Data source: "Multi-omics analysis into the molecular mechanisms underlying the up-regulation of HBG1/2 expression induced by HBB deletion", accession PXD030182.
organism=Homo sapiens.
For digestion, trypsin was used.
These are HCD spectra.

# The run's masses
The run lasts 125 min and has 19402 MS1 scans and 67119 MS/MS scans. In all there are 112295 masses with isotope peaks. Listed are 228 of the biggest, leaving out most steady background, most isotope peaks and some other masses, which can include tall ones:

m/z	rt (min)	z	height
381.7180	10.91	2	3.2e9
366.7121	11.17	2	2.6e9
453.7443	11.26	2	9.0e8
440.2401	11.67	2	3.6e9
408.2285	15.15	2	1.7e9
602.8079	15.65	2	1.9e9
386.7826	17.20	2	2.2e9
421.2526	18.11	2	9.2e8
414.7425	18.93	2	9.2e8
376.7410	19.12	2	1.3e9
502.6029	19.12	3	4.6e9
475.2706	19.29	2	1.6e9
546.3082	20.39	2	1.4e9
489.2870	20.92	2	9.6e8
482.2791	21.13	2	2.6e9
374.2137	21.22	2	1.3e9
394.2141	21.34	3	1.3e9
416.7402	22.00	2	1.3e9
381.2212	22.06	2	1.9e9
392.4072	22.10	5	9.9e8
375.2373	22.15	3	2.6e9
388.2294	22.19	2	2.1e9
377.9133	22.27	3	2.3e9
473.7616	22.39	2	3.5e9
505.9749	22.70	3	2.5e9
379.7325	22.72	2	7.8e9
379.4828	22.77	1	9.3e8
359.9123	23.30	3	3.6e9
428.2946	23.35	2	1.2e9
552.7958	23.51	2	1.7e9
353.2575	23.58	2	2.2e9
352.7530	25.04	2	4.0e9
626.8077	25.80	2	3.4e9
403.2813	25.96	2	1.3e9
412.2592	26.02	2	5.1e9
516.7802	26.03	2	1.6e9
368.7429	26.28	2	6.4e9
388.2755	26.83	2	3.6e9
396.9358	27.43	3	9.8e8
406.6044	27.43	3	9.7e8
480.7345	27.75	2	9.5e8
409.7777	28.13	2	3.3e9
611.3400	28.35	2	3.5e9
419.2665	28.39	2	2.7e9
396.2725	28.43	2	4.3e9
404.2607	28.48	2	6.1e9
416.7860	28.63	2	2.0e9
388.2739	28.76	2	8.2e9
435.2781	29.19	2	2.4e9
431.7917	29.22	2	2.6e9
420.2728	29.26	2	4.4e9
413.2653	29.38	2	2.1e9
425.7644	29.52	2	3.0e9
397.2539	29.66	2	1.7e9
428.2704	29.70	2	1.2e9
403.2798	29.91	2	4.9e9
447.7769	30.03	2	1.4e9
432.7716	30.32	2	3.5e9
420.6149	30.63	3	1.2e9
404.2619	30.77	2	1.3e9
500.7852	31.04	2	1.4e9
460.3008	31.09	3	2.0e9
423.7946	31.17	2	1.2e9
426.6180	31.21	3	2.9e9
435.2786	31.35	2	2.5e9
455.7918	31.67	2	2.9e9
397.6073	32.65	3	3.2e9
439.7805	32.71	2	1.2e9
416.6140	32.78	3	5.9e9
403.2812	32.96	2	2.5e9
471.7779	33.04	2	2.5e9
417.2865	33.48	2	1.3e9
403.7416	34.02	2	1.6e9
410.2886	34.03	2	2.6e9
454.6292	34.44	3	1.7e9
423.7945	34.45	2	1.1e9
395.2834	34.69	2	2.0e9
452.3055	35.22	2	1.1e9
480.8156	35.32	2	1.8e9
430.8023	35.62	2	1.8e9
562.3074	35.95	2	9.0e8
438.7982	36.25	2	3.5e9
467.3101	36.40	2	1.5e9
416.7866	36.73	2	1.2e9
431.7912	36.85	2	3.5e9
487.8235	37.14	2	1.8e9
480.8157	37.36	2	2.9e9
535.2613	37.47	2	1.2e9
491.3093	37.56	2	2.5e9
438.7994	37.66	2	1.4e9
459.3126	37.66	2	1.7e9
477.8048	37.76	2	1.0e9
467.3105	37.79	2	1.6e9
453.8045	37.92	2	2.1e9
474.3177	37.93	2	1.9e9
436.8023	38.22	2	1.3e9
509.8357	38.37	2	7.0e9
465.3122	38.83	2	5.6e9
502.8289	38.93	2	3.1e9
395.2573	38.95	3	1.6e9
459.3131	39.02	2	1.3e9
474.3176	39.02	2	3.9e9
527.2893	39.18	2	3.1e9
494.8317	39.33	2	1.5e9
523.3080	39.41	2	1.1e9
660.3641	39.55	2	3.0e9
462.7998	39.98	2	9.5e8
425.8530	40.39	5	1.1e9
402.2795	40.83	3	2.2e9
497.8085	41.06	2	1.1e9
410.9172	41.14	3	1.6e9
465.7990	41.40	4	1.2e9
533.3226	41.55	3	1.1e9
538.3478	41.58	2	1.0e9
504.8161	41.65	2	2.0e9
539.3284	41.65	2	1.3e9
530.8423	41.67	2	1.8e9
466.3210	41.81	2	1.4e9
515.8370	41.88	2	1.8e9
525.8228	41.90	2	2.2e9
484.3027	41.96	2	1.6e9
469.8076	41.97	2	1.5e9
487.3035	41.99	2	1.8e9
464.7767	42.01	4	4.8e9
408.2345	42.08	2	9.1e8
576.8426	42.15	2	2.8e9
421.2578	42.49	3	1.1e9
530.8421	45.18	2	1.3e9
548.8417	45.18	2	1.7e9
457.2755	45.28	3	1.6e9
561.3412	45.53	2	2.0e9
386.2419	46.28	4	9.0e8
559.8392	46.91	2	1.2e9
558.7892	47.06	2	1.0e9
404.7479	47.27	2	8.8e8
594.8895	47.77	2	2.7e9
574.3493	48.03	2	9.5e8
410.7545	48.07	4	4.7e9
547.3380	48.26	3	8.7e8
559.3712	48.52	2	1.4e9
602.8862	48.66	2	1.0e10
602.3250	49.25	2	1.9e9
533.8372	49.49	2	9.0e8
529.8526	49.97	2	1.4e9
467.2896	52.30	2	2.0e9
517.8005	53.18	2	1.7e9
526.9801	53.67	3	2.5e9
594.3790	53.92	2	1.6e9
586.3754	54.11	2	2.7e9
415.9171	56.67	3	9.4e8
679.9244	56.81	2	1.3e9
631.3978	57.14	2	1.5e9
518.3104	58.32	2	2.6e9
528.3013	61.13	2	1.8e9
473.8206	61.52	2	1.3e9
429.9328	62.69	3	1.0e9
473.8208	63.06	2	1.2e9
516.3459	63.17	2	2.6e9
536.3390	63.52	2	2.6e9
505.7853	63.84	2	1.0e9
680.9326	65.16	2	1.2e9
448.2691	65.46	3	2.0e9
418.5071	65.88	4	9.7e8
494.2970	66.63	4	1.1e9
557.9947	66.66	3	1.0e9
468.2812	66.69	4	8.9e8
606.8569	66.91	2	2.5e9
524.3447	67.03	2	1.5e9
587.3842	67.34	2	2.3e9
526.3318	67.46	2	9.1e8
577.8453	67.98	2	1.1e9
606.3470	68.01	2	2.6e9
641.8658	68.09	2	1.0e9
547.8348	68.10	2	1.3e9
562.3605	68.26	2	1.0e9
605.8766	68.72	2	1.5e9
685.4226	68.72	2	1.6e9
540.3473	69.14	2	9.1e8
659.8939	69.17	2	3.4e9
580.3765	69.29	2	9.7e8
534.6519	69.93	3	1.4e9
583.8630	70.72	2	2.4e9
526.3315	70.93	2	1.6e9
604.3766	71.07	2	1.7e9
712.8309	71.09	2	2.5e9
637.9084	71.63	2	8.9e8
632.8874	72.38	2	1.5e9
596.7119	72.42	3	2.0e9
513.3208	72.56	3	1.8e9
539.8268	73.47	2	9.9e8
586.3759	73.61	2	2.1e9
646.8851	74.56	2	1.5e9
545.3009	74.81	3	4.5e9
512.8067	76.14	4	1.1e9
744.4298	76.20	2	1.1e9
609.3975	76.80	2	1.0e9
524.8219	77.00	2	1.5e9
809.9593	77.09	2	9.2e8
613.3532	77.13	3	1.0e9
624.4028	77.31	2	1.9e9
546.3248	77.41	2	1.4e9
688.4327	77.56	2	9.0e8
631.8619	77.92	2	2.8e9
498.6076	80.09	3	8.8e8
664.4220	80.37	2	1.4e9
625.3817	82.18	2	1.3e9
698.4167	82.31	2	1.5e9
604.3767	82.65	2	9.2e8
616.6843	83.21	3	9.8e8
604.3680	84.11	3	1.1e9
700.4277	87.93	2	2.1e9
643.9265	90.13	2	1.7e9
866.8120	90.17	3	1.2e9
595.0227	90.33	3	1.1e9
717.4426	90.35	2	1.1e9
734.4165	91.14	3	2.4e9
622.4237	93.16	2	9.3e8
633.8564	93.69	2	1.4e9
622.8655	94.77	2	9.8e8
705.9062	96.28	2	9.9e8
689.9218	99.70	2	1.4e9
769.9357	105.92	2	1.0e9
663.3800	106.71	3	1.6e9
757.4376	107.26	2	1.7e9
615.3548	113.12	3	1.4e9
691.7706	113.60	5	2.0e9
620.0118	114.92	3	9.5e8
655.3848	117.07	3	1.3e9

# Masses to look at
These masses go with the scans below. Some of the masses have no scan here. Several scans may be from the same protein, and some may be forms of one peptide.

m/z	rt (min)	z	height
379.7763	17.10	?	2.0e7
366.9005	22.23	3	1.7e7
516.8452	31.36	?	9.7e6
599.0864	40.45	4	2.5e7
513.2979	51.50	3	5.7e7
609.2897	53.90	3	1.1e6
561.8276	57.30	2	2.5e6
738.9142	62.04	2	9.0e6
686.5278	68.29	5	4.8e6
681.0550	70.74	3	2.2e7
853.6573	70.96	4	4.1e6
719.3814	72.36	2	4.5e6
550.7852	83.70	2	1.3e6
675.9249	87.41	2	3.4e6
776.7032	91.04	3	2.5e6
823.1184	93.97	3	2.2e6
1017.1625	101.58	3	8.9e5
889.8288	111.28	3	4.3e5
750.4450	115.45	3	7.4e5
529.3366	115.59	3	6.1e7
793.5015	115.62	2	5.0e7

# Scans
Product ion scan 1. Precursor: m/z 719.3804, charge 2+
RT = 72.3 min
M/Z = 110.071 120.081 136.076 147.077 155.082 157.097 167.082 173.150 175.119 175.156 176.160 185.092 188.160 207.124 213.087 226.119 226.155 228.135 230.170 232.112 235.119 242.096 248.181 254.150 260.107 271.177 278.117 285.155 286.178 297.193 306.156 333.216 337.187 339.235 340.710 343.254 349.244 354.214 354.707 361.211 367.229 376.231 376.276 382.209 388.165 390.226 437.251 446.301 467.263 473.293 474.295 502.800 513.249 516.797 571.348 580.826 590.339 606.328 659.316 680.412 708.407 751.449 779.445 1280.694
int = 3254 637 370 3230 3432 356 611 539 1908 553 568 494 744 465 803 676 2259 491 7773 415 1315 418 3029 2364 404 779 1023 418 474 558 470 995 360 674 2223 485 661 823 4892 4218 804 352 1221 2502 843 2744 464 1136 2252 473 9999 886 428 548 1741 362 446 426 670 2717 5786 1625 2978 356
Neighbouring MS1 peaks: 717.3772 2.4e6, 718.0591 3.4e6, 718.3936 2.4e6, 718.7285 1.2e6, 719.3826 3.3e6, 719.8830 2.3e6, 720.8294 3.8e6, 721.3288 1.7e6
Plausible peptides:
1. (+229.16)-MLPHAPGVQMQ: 0.99
Annotation: y1 = 147.077 | y2 = 278.117 | y6 = 659.316 | b1 = 361.211 | b2 = 474.295 | b3 = 571.348 | b4 = 708.407 | b5 = 779.445 | b5++ = 390.226 | b7++ = 467.263 | b8++ = 516.797 | b9++ = 580.826 | y2-H2O = 260.107 | y3-H2O = 388.165 | a1 = 333.216 | a2 = 446.301 | a4 = 680.412 | a5 = 751.449 | int(PG) = 155.082 | int(GV) = 157.097 | int(PH-CO) = 207.124 | int(APG) = 226.119 | int(VQ) = 228.135 | int(PH) = 235.119 | int(PGV) = 254.150 | int(GVQ) = 285.155 | int(PHA) = 306.156 | int(PGVQ) = 382.209 | int(PGVQM) = 513.249 | Imm-H = 110.071 | intact tag = 230.170

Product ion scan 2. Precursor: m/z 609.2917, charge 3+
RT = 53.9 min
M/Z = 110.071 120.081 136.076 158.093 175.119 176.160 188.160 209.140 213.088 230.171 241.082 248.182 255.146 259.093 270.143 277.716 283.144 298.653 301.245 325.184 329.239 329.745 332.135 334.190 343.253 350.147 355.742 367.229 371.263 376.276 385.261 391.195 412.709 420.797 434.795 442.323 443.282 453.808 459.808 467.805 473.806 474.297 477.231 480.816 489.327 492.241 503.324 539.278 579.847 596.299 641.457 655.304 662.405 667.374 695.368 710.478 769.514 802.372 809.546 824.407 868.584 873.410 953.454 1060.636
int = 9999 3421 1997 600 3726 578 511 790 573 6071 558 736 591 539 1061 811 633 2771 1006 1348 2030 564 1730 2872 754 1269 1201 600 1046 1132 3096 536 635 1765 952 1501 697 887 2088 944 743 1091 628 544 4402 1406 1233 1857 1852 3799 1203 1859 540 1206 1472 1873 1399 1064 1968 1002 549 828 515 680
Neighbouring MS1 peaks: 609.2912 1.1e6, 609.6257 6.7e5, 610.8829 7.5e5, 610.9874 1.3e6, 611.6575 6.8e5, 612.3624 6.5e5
Plausible peptides:
1. (+229.16)-HGDGVEEAFYTTDR: 0.99
Annotation: y1 = 175.119 | y3 = 391.195 | y4 = 492.241 | y5 = 655.304 | y6 = 802.372 | y7 = 873.410 | b1 = 367.229 | b3 = 539.278 | b3++ = 270.143 | b4 = 596.299 | b4++ = 298.653 | b5 = 695.368 | b6 = 824.407 | b6++ = 412.709 | b7 = 953.454 | b7++ = 477.231 | y1-NH3 = 158.093 | a5 = 667.374 | int(EE-H2O) = 241.082 | int(EE) = 259.093 | Imm-H = 110.071 | Imm-F = 120.081 | Imm-Y = 136.076 | intact tag = 230.171

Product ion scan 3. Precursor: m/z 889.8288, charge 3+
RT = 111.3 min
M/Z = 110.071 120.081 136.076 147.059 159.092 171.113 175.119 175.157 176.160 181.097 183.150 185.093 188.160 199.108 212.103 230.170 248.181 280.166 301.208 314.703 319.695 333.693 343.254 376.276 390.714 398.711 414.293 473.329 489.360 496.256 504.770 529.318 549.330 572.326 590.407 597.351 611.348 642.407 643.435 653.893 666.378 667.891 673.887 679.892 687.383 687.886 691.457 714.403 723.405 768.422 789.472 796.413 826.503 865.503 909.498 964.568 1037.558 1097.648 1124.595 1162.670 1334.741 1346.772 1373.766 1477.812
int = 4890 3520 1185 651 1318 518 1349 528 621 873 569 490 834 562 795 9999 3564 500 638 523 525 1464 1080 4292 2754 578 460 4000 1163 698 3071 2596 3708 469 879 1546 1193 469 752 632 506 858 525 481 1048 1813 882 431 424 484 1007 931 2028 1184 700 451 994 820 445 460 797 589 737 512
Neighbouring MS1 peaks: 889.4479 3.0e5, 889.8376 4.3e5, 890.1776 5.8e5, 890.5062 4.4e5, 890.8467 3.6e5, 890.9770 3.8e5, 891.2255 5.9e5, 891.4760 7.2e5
Plausible peptides:
1. [+229.1629]-RIELIQDFEMPTVC[+71.0371]TTIK[+229.1629] selected as M+1: 0.90
Annotation: y1 = 376.276 | y2 = 489.360 | y3 = 590.407 | y4 = 691.457 | y5 = 865.503 | y6 = 964.568 | y8 = 1162.670 | b3++ = 314.703 | b7 = 1097.648 | b7++ = 549.330 | b9 = 1373.766 | b9++ = 687.383 | Imm-F = 120.081 | intact tag = 230.170 | b9++ iso1 = 687.886

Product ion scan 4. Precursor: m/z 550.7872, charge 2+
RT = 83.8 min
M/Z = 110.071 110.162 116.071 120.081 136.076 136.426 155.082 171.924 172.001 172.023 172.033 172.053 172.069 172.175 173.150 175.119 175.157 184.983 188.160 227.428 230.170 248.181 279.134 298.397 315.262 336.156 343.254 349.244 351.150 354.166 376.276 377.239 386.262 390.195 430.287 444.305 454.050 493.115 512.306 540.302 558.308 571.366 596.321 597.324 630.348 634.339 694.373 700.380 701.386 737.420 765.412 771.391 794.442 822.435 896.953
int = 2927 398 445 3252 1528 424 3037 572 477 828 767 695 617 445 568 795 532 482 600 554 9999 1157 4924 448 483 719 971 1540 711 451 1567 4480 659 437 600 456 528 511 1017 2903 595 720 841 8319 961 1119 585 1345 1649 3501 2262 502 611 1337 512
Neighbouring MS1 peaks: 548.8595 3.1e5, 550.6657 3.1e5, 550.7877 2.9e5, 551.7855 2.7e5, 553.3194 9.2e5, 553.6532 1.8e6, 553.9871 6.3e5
Plausible peptides:
1. (+229.16)-FYGPAGPY: 0.99
Annotation: y2 = 279.134 | y3 = 336.156 | b1 = 377.239 | b2 = 540.302 | b3 = 597.324 | b4 = 694.373 | b5 = 765.412 | b6 = 822.435 | a1 = 349.244 | a2 = 512.306 | a5 = 737.420 | a6 = 794.442 | int(GP) = 155.082 | Imm-F = 120.081 | Imm-Y = 136.076 | intact tag = 230.170

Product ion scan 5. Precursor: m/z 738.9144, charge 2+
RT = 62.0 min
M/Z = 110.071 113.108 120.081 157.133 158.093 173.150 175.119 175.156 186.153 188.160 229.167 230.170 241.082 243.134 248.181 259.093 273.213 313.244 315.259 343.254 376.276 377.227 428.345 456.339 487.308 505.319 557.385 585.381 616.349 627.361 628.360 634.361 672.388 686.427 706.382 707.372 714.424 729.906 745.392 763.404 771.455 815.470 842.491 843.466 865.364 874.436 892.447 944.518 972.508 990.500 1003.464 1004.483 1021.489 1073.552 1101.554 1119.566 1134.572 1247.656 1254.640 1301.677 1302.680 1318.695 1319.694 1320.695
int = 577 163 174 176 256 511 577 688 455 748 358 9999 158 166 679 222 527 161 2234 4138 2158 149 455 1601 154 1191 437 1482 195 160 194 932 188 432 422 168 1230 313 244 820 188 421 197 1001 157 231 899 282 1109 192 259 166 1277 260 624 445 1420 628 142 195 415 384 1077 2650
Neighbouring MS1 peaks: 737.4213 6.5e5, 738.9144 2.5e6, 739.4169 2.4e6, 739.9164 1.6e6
Plausible peptides:
1. (+229.16)-LLEEEEEK(+229.16): 0.60
2. (+229.16)-LIEEEEEK(+229.16): 0.40
The sequence fits with Ile and with Leu.
Annotation for the leading candidate: y1 = 376.276 | y2 = 505.319 | y3 = 634.361 | y4 = 763.404 | y5 = 892.447 | y6 = 1021.489 | y7 = 1134.572 | b1 = 343.254 | b2 = 456.339 | b3 = 585.381 | b4 = 714.424 | b5 = 843.466 | b6 = 972.508 | b7 = 1101.554 | y2-H2O = 487.308 | y3-H2O = 616.349 | y4-H2O = 745.392 | y5-H2O = 874.436 | a1 = 315.259 | a2 = 428.345 | a3 = 557.385 | a4 = 686.427 | a5 = 815.470 | a6 = 944.518 | a7 = 1073.552 | p-H2O++ = 729.906 | int(EE-H2O) = 241.082 | int(LE) = 243.134 | int(EE) = 259.093 | intact tag = 230.170

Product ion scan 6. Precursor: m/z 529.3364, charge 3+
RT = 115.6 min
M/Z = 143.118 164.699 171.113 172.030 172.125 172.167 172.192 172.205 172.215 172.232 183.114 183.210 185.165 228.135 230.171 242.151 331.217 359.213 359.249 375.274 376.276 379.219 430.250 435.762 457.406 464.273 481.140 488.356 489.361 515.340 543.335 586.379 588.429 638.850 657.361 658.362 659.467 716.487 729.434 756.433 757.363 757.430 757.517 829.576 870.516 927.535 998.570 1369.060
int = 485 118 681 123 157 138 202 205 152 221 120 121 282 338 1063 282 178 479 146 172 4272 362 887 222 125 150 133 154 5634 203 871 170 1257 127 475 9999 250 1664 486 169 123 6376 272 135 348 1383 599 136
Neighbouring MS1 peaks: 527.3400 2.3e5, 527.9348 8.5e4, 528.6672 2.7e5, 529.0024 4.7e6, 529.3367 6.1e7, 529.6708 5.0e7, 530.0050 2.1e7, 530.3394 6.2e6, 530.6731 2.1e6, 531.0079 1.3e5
Plausible peptides:
1. (+229.16)-EALDVLGAVLK(+229.16): 0.99
Annotation: y1 = 376.276 | y2 = 489.361 | y3 = 588.429 | y4 = 659.467 | y5 = 716.487 | y6 = 829.576 | b1 = 359.213 | b2 = 430.250 | b3 = 543.335 | b4 = 658.362 | b5 = 757.430 | b6 = 870.516 | b7 = 927.535 | b8 = 998.570 | y1-NH3 = 359.249 | a1 = 331.217 | a3 = 515.340 | a5 = 729.434 | int(LG-CO) = 143.118 | int(LG) = 171.113 | int(GAV) = 228.135 | int(LGA) = 242.151 | intact tag = 230.171

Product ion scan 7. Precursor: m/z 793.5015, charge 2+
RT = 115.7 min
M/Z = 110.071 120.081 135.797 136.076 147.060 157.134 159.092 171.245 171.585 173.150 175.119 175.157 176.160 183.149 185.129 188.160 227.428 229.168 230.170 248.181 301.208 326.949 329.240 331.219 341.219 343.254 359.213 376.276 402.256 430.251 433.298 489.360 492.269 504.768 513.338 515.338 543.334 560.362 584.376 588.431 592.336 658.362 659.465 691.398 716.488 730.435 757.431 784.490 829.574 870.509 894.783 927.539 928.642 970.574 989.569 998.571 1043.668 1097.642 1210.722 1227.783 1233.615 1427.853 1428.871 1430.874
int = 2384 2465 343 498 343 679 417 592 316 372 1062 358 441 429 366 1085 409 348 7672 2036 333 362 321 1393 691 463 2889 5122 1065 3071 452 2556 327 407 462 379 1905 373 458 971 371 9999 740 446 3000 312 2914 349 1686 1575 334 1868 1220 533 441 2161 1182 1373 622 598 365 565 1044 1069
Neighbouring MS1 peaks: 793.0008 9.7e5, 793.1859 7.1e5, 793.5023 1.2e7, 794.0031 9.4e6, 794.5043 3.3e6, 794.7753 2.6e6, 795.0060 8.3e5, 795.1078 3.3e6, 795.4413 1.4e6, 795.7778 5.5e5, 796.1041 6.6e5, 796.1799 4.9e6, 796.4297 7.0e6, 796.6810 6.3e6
Same neutral mass as scan 6, at another charge and at about the same time. Recurring here: that scan's b7, b8, y1, y2, y3, y4, y5 and y6.
Plausible peptides:
1. (+229.16)-EALDVLGAVLK(+229.16): 0.99
Annotation: y1 = 376.276 | y2 = 489.360 | y3 = 588.431 | y4 = 659.465 | y5 = 716.488 | y6 = 829.574 | y7 = 928.642 | y8 = 1043.668 | y10 = 1227.783 | b1 = 359.213 | b2 = 430.251 | b3 = 543.334 | b4 = 658.362 | b5 = 757.431 | b6 = 870.509 | b7 = 927.539 | b8 = 998.571 | b9 = 1097.642 | b10 = 1210.722 | a1 = 331.219 | a2 = 402.256 | a3 = 515.338 | a8 = 970.574 | p-H2O++ = 784.490 | int(AL-CO) = 157.134 | int(AL) = 185.129 | int(VLGA) = 341.219 | intact tag = 230.170

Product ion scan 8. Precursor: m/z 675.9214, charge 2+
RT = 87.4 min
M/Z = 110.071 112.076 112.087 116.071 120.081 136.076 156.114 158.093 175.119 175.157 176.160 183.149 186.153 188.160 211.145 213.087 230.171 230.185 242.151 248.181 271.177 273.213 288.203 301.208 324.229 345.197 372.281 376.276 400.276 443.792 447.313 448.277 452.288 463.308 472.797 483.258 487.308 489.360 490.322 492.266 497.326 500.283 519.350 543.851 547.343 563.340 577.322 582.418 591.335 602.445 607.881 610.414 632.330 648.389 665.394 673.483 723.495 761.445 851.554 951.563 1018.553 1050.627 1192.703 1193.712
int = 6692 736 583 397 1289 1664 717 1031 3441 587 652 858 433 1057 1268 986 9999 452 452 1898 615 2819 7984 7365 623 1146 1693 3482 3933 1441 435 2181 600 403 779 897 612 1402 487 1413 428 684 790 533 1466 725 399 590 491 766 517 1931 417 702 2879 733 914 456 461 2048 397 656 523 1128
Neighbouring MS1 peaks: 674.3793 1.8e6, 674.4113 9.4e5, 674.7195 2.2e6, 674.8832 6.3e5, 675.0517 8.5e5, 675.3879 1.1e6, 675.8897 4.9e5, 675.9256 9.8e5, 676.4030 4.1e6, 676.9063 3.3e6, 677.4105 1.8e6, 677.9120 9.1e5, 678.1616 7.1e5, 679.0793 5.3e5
Plausible peptides:
1. (+229.16)-AVPLIQPDLR: 0.99
Annotation: y1 = 175.119 | y2 = 288.203 | y4 = 500.283 | y8 = 951.563 | y9 = 1050.627 | b1 = 301.208 | b2 = 400.276 | b3 = 497.326 | b4 = 610.414 | b5 = 723.495 | b6 = 851.554 | y1-NH3 = 158.093 | y2-NH3 = 271.177 | y4-NH3 = 483.258 | a1 = 273.213 | a2 = 372.281 | a4 = 582.418 | int(PLI) = 324.229 | int(PLIQ) = 452.288 | Imm-R-NH3 = 112.087 | intact tag = 230.171

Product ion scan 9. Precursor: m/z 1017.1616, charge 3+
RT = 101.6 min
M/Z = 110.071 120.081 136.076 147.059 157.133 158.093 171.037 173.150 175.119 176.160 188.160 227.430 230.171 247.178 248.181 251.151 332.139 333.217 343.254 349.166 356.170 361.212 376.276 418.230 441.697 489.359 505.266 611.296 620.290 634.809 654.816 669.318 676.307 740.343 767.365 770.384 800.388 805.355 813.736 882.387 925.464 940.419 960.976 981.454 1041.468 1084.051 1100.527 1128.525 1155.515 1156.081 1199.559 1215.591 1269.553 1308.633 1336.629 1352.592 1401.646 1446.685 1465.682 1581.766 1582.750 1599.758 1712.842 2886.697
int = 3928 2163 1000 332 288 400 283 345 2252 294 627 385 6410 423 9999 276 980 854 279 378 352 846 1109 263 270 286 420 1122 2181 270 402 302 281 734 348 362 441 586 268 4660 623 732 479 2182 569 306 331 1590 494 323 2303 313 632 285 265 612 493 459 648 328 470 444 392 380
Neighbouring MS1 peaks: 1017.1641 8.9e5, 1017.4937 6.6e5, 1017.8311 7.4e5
Plausible peptides: unidentified

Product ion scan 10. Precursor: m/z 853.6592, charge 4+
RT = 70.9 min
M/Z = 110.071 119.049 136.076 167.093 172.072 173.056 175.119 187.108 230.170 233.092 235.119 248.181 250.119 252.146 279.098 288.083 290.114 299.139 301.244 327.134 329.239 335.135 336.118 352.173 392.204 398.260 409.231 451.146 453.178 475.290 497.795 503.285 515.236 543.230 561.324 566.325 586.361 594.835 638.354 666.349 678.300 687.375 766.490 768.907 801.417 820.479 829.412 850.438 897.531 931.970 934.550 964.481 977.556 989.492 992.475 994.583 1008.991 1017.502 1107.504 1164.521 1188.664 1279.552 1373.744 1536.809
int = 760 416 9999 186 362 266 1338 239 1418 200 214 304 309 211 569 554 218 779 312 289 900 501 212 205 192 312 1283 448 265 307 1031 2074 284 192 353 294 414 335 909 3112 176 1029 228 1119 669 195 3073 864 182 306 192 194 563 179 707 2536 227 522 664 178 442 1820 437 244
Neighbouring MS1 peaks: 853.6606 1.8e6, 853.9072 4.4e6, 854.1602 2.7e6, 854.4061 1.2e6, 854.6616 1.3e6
Plausible peptides:
1. [+229.1629]-VC[+71.0371]YYYDGDVGNYYYGQGHPMK[+229.1629]PHR: 0.90
Annotation: y1 = 175.119 | y3 = 409.231 | y4 = 766.490 | y5 = 897.531 | y6 = 994.583 | y6++ = 497.795 | y7++ = 566.325 | y8 = 1188.664 | y8++ = 594.835 | y10 = 1373.744 | y10++ = 687.375 | y11 = 1536.809 | y11++ = 768.907 | y12++ = 850.438 | y13++ = 931.970 | y15++ = 1017.502 | b1 = 329.239 | b2 = 503.285 | b3 = 666.349 | b4 = 829.412 | b5 = 992.475 | b6 = 1107.504 | b7 = 1164.521 | b8 = 1279.552 | y3-NH3 = 392.204 | y6-NH3 = 977.556 | y15-NH3++ = 1008.991 | a1 = 301.244 | a2 = 475.290 | a3 = 638.354 | a4 = 801.417 | a5 = 964.481 | int(GN) = 172.072 | int(DG) = 173.056 | int(HP) = 235.119 | int(YD) = 279.098 | int(DGD) = 288.083 | int(YY-CO) = 299.139 | int(YY) = 327.134 | int(GNY) = 335.135 | int(YDG) = 336.118 | int(YDGD) = 451.146 | int(PMK[+229.1629]) = 586.361 | Imm-H = 110.071 | Imm-Y = 136.076 | intact tag = 230.170

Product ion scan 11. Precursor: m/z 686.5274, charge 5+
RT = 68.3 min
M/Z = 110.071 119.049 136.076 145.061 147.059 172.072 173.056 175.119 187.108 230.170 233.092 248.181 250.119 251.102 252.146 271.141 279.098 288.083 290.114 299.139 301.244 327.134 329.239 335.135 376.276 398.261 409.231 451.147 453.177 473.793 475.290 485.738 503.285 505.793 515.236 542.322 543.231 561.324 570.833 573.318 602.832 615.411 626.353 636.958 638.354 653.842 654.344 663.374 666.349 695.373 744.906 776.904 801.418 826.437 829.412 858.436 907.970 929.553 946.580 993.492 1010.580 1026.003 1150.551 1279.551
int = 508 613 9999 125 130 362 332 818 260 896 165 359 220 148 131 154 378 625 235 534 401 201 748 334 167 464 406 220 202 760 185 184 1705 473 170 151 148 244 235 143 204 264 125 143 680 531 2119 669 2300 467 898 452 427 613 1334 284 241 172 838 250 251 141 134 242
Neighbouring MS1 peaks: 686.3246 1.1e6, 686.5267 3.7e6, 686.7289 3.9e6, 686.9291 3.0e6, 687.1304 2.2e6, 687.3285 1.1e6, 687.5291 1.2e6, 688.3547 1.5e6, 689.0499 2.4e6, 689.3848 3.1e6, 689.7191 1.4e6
Plausible peptides:
1. [+229.1629]-VC[+71.0371]YYYDGDVGNYYYGQGHPM[+15.9949]K[+229.1629]PHR selected as M+1: 0.80
2. [+229.1629]-VC[+71.0371]YYYDGDVGN[+0.9840]YYYGQGHPM[+15.9949]K[+229.1629]PHR: 0.05
The 1 Da shift has two readings: isotope or deamidation.
Annotation for the leading candidate: y1 = 175.119 | y3 = 409.231 | y6 = 1010.580 | y6++ = 505.793 | y8++ = 602.832 | y10++ = 695.373 | y11++ = 776.904 | y12++ = 858.436 | b1 = 329.239 | b2 = 503.285 | b3 = 666.349 | b4 = 829.412 | b8 = 1279.551 | y6-CH4SO = 946.580 | y6-CH4SO++ = 473.793 | y8-CH4SO++ = 570.833 | y10-CH4SO++ = 663.374 | y11-CH4SO++ = 744.906 | y12-CH4SO++ = 826.437 | a1 = 301.244 | a2 = 475.290 | a3 = 638.354 | a4 = 801.418 | int(DG-CO) = 145.061 | int(GN) = 172.072 | int(DG) = 173.056 | int(YD-CO) = 251.102 | int(VGN) = 271.141 | int(YD) = 279.098 | int(DGD) = 288.083 | int(YY-CO) = 299.139 | int(YY) = 327.134 | int(GNY) = 335.135 | int(YDGD) = 451.147 | Imm-H = 110.071 | Imm-Y = 136.076 | intact tag = 230.170

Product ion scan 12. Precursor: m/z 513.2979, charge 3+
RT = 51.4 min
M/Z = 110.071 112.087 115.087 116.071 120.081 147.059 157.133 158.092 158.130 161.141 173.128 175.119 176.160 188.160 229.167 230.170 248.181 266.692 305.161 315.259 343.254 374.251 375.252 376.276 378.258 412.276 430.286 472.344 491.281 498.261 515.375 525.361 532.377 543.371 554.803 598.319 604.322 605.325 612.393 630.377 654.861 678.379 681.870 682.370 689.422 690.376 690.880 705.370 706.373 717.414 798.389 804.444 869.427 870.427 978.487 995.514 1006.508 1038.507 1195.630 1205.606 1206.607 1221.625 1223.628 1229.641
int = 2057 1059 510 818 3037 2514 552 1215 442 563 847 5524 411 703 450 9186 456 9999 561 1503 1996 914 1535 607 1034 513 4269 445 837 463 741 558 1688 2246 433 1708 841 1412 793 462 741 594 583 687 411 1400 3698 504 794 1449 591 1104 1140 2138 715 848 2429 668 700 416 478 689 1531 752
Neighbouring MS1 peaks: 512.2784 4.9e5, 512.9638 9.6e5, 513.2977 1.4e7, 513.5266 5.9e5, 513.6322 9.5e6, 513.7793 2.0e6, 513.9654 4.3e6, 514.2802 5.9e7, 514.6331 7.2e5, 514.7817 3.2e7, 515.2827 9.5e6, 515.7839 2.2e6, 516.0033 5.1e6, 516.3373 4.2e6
Plausible peptides:
1. [+229.1629]-ISIC[+71.0371]SSDK[+229.1629]R: 0.90
Annotation: y1 = 175.119 | y2 = 532.377 | y2++ = 266.692 | y6 = 995.514 | y6++ = 498.261 | y7++ = 554.803 | y8 = 1195.630 | y8++ = 598.319 | b1 = 343.254 | b2 = 430.286 | b3 = 543.371 | b4 = 717.414 | b5 = 804.444 | b7 = 1006.508 | y1-NH3 = 158.092 | y3-NH3 = 630.377 | y6-NH3 = 978.487 | b2-H2O = 412.276 | b3-H2O = 525.361 | a1 = 315.259 | a3 = 515.375 | a4 = 689.422 | Imm-R-NH3 = 112.087 | intact tag = 230.170

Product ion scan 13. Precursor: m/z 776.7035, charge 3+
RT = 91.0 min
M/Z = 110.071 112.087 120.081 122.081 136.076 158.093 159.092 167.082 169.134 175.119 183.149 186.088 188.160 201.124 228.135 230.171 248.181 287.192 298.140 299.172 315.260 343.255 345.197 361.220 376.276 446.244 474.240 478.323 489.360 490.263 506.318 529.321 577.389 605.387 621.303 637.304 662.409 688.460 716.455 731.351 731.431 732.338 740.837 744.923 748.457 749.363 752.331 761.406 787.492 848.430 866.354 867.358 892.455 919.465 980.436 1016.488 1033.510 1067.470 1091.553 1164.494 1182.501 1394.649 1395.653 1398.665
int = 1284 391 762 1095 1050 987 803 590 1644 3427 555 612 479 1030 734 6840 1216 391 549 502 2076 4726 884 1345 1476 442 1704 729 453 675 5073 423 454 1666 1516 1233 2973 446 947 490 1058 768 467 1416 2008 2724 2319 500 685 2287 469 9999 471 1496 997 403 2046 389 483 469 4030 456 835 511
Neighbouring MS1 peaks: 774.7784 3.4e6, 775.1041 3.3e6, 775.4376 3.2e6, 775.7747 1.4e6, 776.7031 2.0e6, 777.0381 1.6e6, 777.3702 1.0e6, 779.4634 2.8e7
Plausible peptides:
1. (+229.16)-DEYDDLSDLNAVQMESVR: 0.99
Annotation: y1 = 175.119 | y3 = 361.220 | y4 = 490.263 | y5 = 621.303 | y6 = 749.363 | y7 = 848.430 | y8 = 919.465 | y9 = 1033.510 | b1 = 345.197 | b2 = 474.240 | b3 = 637.304 | b4 = 752.331 | b5 = 867.358 | b6 = 980.436 | b7 = 1067.470 | b8 = 1182.501 | y1-NH3 = 158.093 | y6-H2O = 731.351 | y6-NH3 = 732.338 | y9-NH3 = 1016.488 | b8-H2O = 1164.494 | a2 = 446.244 | int(NA) = 186.088 | int(LS) = 201.124 | int(LN) = 228.135 | int(LNA) = 299.172 | Imm-R-NH3 = 112.087 | Imm-Y = 136.076 | intact tag = 230.171

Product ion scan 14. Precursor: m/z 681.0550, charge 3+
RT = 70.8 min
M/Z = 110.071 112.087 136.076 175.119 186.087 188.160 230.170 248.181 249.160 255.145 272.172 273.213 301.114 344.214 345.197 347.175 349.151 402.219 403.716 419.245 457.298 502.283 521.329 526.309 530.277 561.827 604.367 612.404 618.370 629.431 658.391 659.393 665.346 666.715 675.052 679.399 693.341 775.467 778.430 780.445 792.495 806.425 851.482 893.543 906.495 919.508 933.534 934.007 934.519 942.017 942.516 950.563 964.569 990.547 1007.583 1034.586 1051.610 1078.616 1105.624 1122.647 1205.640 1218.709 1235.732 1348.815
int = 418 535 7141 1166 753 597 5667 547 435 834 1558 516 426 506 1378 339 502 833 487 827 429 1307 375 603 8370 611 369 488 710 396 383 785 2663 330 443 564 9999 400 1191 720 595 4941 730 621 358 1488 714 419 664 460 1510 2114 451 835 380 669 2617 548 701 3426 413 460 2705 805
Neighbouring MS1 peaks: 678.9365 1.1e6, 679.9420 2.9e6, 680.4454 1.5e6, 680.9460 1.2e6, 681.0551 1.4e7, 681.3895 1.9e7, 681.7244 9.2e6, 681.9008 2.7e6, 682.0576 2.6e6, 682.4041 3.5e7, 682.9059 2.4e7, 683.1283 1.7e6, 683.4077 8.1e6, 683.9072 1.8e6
Plausible peptides:
1. (+229.16)-DGQYILATGTYK(+229.16)PR: 0.99
Annotation: y1 = 175.119 | y2 = 272.172 | y3 = 629.431 | y4 = 792.495 | y5 = 893.543 | y6 = 950.563 | y7 = 1051.610 | y7++ = 526.309 | y8 = 1122.647 | y8++ = 561.827 | y9 = 1235.732 | y9++ = 618.370 | y10 = 1348.815 | b1 = 345.197 | b2 = 402.219 | b3 = 530.277 | b4 = 693.341 | b5 = 806.425 | b6 = 919.508 | b7 = 990.547 | y2-NH3 = 255.145 | y3-NH3 = 612.404 | y4-NH3 = 775.467 | y6-NH3 = 933.534 | y7-NH3 = 1034.586 | y8-NH3 = 1105.624 | y9-NH3 = 1218.709 | a3 = 502.283 | a4 = 665.346 | a5 = 778.430 | p-H2O+++ = 675.052 | int(GQ) = 186.087 | int(GQY) = 349.151 | int(YK(+229.16)) = 521.329 | int(GTYK(+229.16)) = 679.399 | Imm-R-NH3 = 112.087 | Imm-Y = 136.076 | intact tag = 230.170

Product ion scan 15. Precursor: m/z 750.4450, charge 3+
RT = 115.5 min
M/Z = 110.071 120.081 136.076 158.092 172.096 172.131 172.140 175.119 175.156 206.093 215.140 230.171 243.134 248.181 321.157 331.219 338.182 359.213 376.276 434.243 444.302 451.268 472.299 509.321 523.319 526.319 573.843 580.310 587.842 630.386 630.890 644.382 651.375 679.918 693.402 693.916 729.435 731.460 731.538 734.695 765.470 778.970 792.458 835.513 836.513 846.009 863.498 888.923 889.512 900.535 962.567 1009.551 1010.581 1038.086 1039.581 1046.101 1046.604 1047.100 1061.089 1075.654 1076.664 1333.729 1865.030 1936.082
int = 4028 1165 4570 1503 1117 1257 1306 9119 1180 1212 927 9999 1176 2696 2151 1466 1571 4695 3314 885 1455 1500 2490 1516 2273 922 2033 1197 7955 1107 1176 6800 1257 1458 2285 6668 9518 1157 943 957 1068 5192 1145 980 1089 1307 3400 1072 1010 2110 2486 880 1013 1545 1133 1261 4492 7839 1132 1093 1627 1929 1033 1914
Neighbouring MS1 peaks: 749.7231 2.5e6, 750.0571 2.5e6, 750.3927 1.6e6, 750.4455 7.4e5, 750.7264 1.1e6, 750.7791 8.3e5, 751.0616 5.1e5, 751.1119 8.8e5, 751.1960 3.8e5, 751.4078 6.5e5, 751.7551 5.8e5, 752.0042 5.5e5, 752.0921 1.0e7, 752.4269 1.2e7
Plausible peptides:
1. (+229.16)-EISK(+229.16)EELVAVLELYR: 0.99
Annotation: y1 = 175.119 | y2 = 338.182 | y3 = 451.268 | y4 = 580.310 | y5 = 693.402 | y6 = 792.458 | y7 = 863.498 | y8 = 962.567 | y9 = 1075.654 | y11 = 1333.729 | y12++ = 846.009 | y13++ = 889.512 | b1 = 359.213 | b2 = 472.299 | b5++ = 523.319 | b6++ = 587.842 | b7++ = 644.382 | b8++ = 693.916 | b9++ = 729.435 | b10++ = 778.970 | b11++ = 835.513 | y1-NH3 = 158.092 | y2-NH3 = 321.157 | y3-NH3 = 434.243 | a1 = 331.219 | a2 = 444.302 | int(EL-CO) = 215.140 | int(EL) = 243.134 | Imm-Y = 136.076 | intact tag = 230.171

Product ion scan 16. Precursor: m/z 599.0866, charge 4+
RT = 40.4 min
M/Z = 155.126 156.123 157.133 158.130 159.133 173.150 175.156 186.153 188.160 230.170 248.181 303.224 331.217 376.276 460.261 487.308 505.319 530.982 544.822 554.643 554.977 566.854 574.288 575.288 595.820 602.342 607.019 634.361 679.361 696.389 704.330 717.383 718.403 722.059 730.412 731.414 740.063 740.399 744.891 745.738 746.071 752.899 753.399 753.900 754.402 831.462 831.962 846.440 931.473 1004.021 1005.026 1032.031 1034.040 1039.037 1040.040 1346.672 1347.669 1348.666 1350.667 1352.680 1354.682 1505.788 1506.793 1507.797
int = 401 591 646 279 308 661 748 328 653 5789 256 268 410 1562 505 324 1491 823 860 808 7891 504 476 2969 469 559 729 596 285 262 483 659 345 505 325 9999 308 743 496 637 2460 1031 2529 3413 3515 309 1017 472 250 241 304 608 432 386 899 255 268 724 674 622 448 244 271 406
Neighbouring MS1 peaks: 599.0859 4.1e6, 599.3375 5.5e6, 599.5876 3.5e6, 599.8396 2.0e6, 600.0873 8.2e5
Plausible peptides:
1. (+229.16)-TEDEK(+229.16)EK(+229.16)DPEEK(+229.16): 0.99
Annotation: y1 = 376.276 | y2 = 505.319 | y3 = 634.361 | y4 = 731.414 | y5 = 846.440 | y9+++ = 607.019 | b1 = 331.217 | b2 = 460.261 | b3 = 575.288 | b4 = 704.330 | b6++ = 595.820 | b8++ = 831.962 | b8+++ = 554.977 | y2-H2O = 487.308 | a1 = 303.224 | intact tag = 230.170

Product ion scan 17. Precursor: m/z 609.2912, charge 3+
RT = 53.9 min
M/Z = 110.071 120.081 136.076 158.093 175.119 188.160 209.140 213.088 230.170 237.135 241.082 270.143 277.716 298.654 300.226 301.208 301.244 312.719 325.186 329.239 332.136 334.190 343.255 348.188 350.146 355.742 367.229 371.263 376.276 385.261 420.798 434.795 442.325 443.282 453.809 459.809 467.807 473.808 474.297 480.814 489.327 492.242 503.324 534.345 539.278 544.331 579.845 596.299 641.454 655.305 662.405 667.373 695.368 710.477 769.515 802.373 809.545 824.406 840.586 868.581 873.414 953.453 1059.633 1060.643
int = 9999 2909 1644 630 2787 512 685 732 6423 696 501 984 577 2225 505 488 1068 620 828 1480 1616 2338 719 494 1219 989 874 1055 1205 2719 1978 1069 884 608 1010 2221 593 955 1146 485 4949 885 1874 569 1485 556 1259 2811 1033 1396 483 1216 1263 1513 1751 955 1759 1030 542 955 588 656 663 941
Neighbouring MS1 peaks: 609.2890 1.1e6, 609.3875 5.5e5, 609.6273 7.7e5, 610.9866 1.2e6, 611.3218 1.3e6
The same precursor as scan 2 and at about the same time. Recurring here: that scan's b5, b6, b7, y1, y4, y5, y6 and y7.
Plausible peptides:
1. (+229.16)-HGDGVEEAFYTTDR: 0.99
Annotation: y1 = 175.119 | y4 = 492.242 | y5 = 655.305 | y6 = 802.373 | y7 = 873.414 | b1 = 367.229 | b3 = 539.278 | b3++ = 270.143 | b4 = 596.299 | b4++ = 298.654 | b5 = 695.368 | b5++ = 348.188 | b6 = 824.406 | b7 = 953.453 | y1-NH3 = 158.093 | a5 = 667.373 | Imm-H = 110.071 | Imm-F = 120.081 | Imm-Y = 136.076 | intact tag = 230.170

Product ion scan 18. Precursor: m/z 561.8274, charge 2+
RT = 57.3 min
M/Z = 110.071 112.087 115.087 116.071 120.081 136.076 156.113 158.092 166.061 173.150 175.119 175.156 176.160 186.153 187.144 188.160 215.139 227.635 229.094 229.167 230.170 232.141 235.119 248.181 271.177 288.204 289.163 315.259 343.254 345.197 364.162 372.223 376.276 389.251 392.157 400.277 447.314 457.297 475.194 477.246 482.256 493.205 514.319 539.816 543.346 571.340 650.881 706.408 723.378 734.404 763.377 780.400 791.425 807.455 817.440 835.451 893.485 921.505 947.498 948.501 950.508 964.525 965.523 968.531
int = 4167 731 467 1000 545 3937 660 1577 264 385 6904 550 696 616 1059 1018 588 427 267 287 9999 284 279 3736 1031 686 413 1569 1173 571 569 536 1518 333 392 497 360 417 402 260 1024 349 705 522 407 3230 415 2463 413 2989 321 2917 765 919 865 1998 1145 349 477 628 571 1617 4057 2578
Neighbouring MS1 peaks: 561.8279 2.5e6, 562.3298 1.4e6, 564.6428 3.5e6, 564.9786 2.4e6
Plausible peptides:
1. (+229.16)-LGGGGYTIR: 0.99
Annotation: y1 = 175.119 | y2 = 288.204 | y3 = 389.251 | y7 = 723.378 | y8 = 780.400 | b1 = 343.254 | b2 = 400.277 | b3 = 457.297 | b4 = 514.319 | b5 = 571.340 | b6 = 734.404 | b7 = 835.451 | y1-NH3 = 158.092 | y2-NH3 = 271.177 | y3-NH3 = 372.223 | y8-NH3 = 763.377 | b7-H2O = 817.440 | a1 = 315.259 | a5 = 543.346 | a6 = 706.408 | a7 = 807.455 | int(GGGG) = 229.094 | Imm-R-NH3 = 112.087 | Imm-Y = 136.076 | intact tag = 230.170

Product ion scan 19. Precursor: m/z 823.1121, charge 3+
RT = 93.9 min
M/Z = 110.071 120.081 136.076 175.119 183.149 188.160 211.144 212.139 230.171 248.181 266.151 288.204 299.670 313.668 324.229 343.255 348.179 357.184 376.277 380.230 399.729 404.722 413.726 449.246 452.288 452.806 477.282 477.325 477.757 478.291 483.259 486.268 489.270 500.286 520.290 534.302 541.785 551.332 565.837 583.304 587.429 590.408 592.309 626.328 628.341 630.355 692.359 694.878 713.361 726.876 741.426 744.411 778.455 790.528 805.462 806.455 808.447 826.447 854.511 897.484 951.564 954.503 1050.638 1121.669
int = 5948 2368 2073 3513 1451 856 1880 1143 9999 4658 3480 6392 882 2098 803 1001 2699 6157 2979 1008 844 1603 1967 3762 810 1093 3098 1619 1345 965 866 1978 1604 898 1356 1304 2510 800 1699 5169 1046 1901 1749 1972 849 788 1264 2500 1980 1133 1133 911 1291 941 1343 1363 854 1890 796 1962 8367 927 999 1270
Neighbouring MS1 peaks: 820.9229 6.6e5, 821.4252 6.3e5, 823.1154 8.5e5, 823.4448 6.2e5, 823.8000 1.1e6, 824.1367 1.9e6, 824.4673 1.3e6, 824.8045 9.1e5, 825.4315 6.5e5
Against scan 8, this peptide measures about 1116.49 Da heavier. The peaks in common include scan 8's y1, y2, y4, y8 and y9.
Plausible peptides:
1. (+229.16)-MQHSLAGQTYAVPLIQPDLR: 0.90
Annotation: y1 = 175.119 | y2 = 288.204 | y4 = 500.286 | y5 = 628.341 | y6 = 741.426 | y7 = 854.511 | y8 = 951.564 | y9 = 1050.638 | y10 = 1121.669 | b2 = 489.270 | b3 = 626.328 | b3++ = 313.668 | b4 = 713.361 | b4++ = 357.184 | b5 = 826.447 | b5++ = 413.726 | b6 = 897.484 | b6++ = 449.246 | b7 = 954.503 | b7++ = 477.757 | b8++ = 541.785 | b9++ = 592.309 | y4-NH3 = 483.259 | b4-H2O++ = 348.179 | b5-H2O++ = 404.722 | b9-H2O++ = 583.304 | int(PL-CO) = 183.149 | int(PL) = 211.144 | int(PLI) = 324.229 | int(PLIQ) = 452.288 | Imm-H = 110.071 | Imm-Y = 136.076 | intact tag = 230.171

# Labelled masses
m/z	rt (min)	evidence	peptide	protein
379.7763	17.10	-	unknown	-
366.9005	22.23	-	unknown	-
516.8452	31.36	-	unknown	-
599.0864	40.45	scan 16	(+229.16)-TEDEK(+229.16)EK(+229.16)DPEEK(+229.16)	HDAC1
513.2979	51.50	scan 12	[+229.1629]-ISIC[+71.0371]SSDK[+229.1629]R	HDAC1
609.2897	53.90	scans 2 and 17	(+229.16)-HGDGVEEAFYTTDR	HDAC1 (or a close relative)
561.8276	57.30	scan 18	(+229.16)-LGGGGYTIR	HDAC1 (or a close relative)
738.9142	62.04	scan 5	(+229.16)-LLEEEEEK(+229.16) (I or L uncertain)	NOL10 (or a close relative)
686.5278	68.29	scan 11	[+229.1629]-VC[+71.0371]YYYDGDVGNYYYGQGHPM[+15.9949]K[+229.1629]PHR selected as M+1 (uncertain)	HDAC1
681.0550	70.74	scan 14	(+229.16)-DGQYILATGTYK(+229.16)PR	NOL10
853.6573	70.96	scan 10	[+229.1629]-VC[+71.0371]YYYDGDVGNYYYGQGHPMK[+229.1629]PHR	HDAC1
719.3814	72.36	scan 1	(+229.16)-MLPHAPGVQMQ	HDAC1 (or a close relative)
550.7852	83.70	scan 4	(+229.16)-FYGPAGPY	PGRMC2
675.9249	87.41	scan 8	(+229.16)-AVPLIQPDLR	WASH2P (or a close relative)
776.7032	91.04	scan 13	(+229.16)-DEYDDLSDLNAVQMESVR	PGRMC2
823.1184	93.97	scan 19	(+229.16)-MQHSLAGQTYAVPLIQPDLR	WASH2P (or a close relative)
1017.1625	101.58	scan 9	unknown	-
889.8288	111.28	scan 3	[+229.1629]-RIELIQDFEMPTVC[+71.0371]TTIK[+229.1629] selected as M+1	NOL10
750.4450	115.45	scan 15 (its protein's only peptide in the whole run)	(+229.16)-EISK(+229.16)EELVAVLELYR	TPCN1 (rests on one peptide)
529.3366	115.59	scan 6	(+229.16)-EALDVLGAVLK(+229.16)	MRPS27
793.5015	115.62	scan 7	(+229.16)-EALDVLGAVLK(+229.16)	MRPS27

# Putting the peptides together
- Scans 1, 2, 10, 11, 12, 16, 17 and 18: 6 peptides of Histone deacetylase 1 (HDAC1, Q13547). These scans cover residues 11-34, 179-192, 298-306, 372-382, 405-413 and 445-456 of its 482 residues. 3 of the peptides could also come from a close relative.
- Scans 3, 5 and 14: 3 peptides of Nucleolar protein 10 (NOL10, Q9BSC4). These scans cover residues 42-59, 63-76 and 457-464 of its 688 residues. 1 of the peptides could also come from a close relative.
- Scans 4 and 13: 2 peptides of Membrane-associated progesterone receptor component 2 (PGRMC2, O15173). These scans cover residues 136-143 and 167-184 of its 223 residues.
- Scans 8 and 19: 2 peptides of WAS protein family homolog 2 (WASH2P, Q6VEQ5). These scans cover residues 6-25 of its 465 residues. Each could also come from a close relative.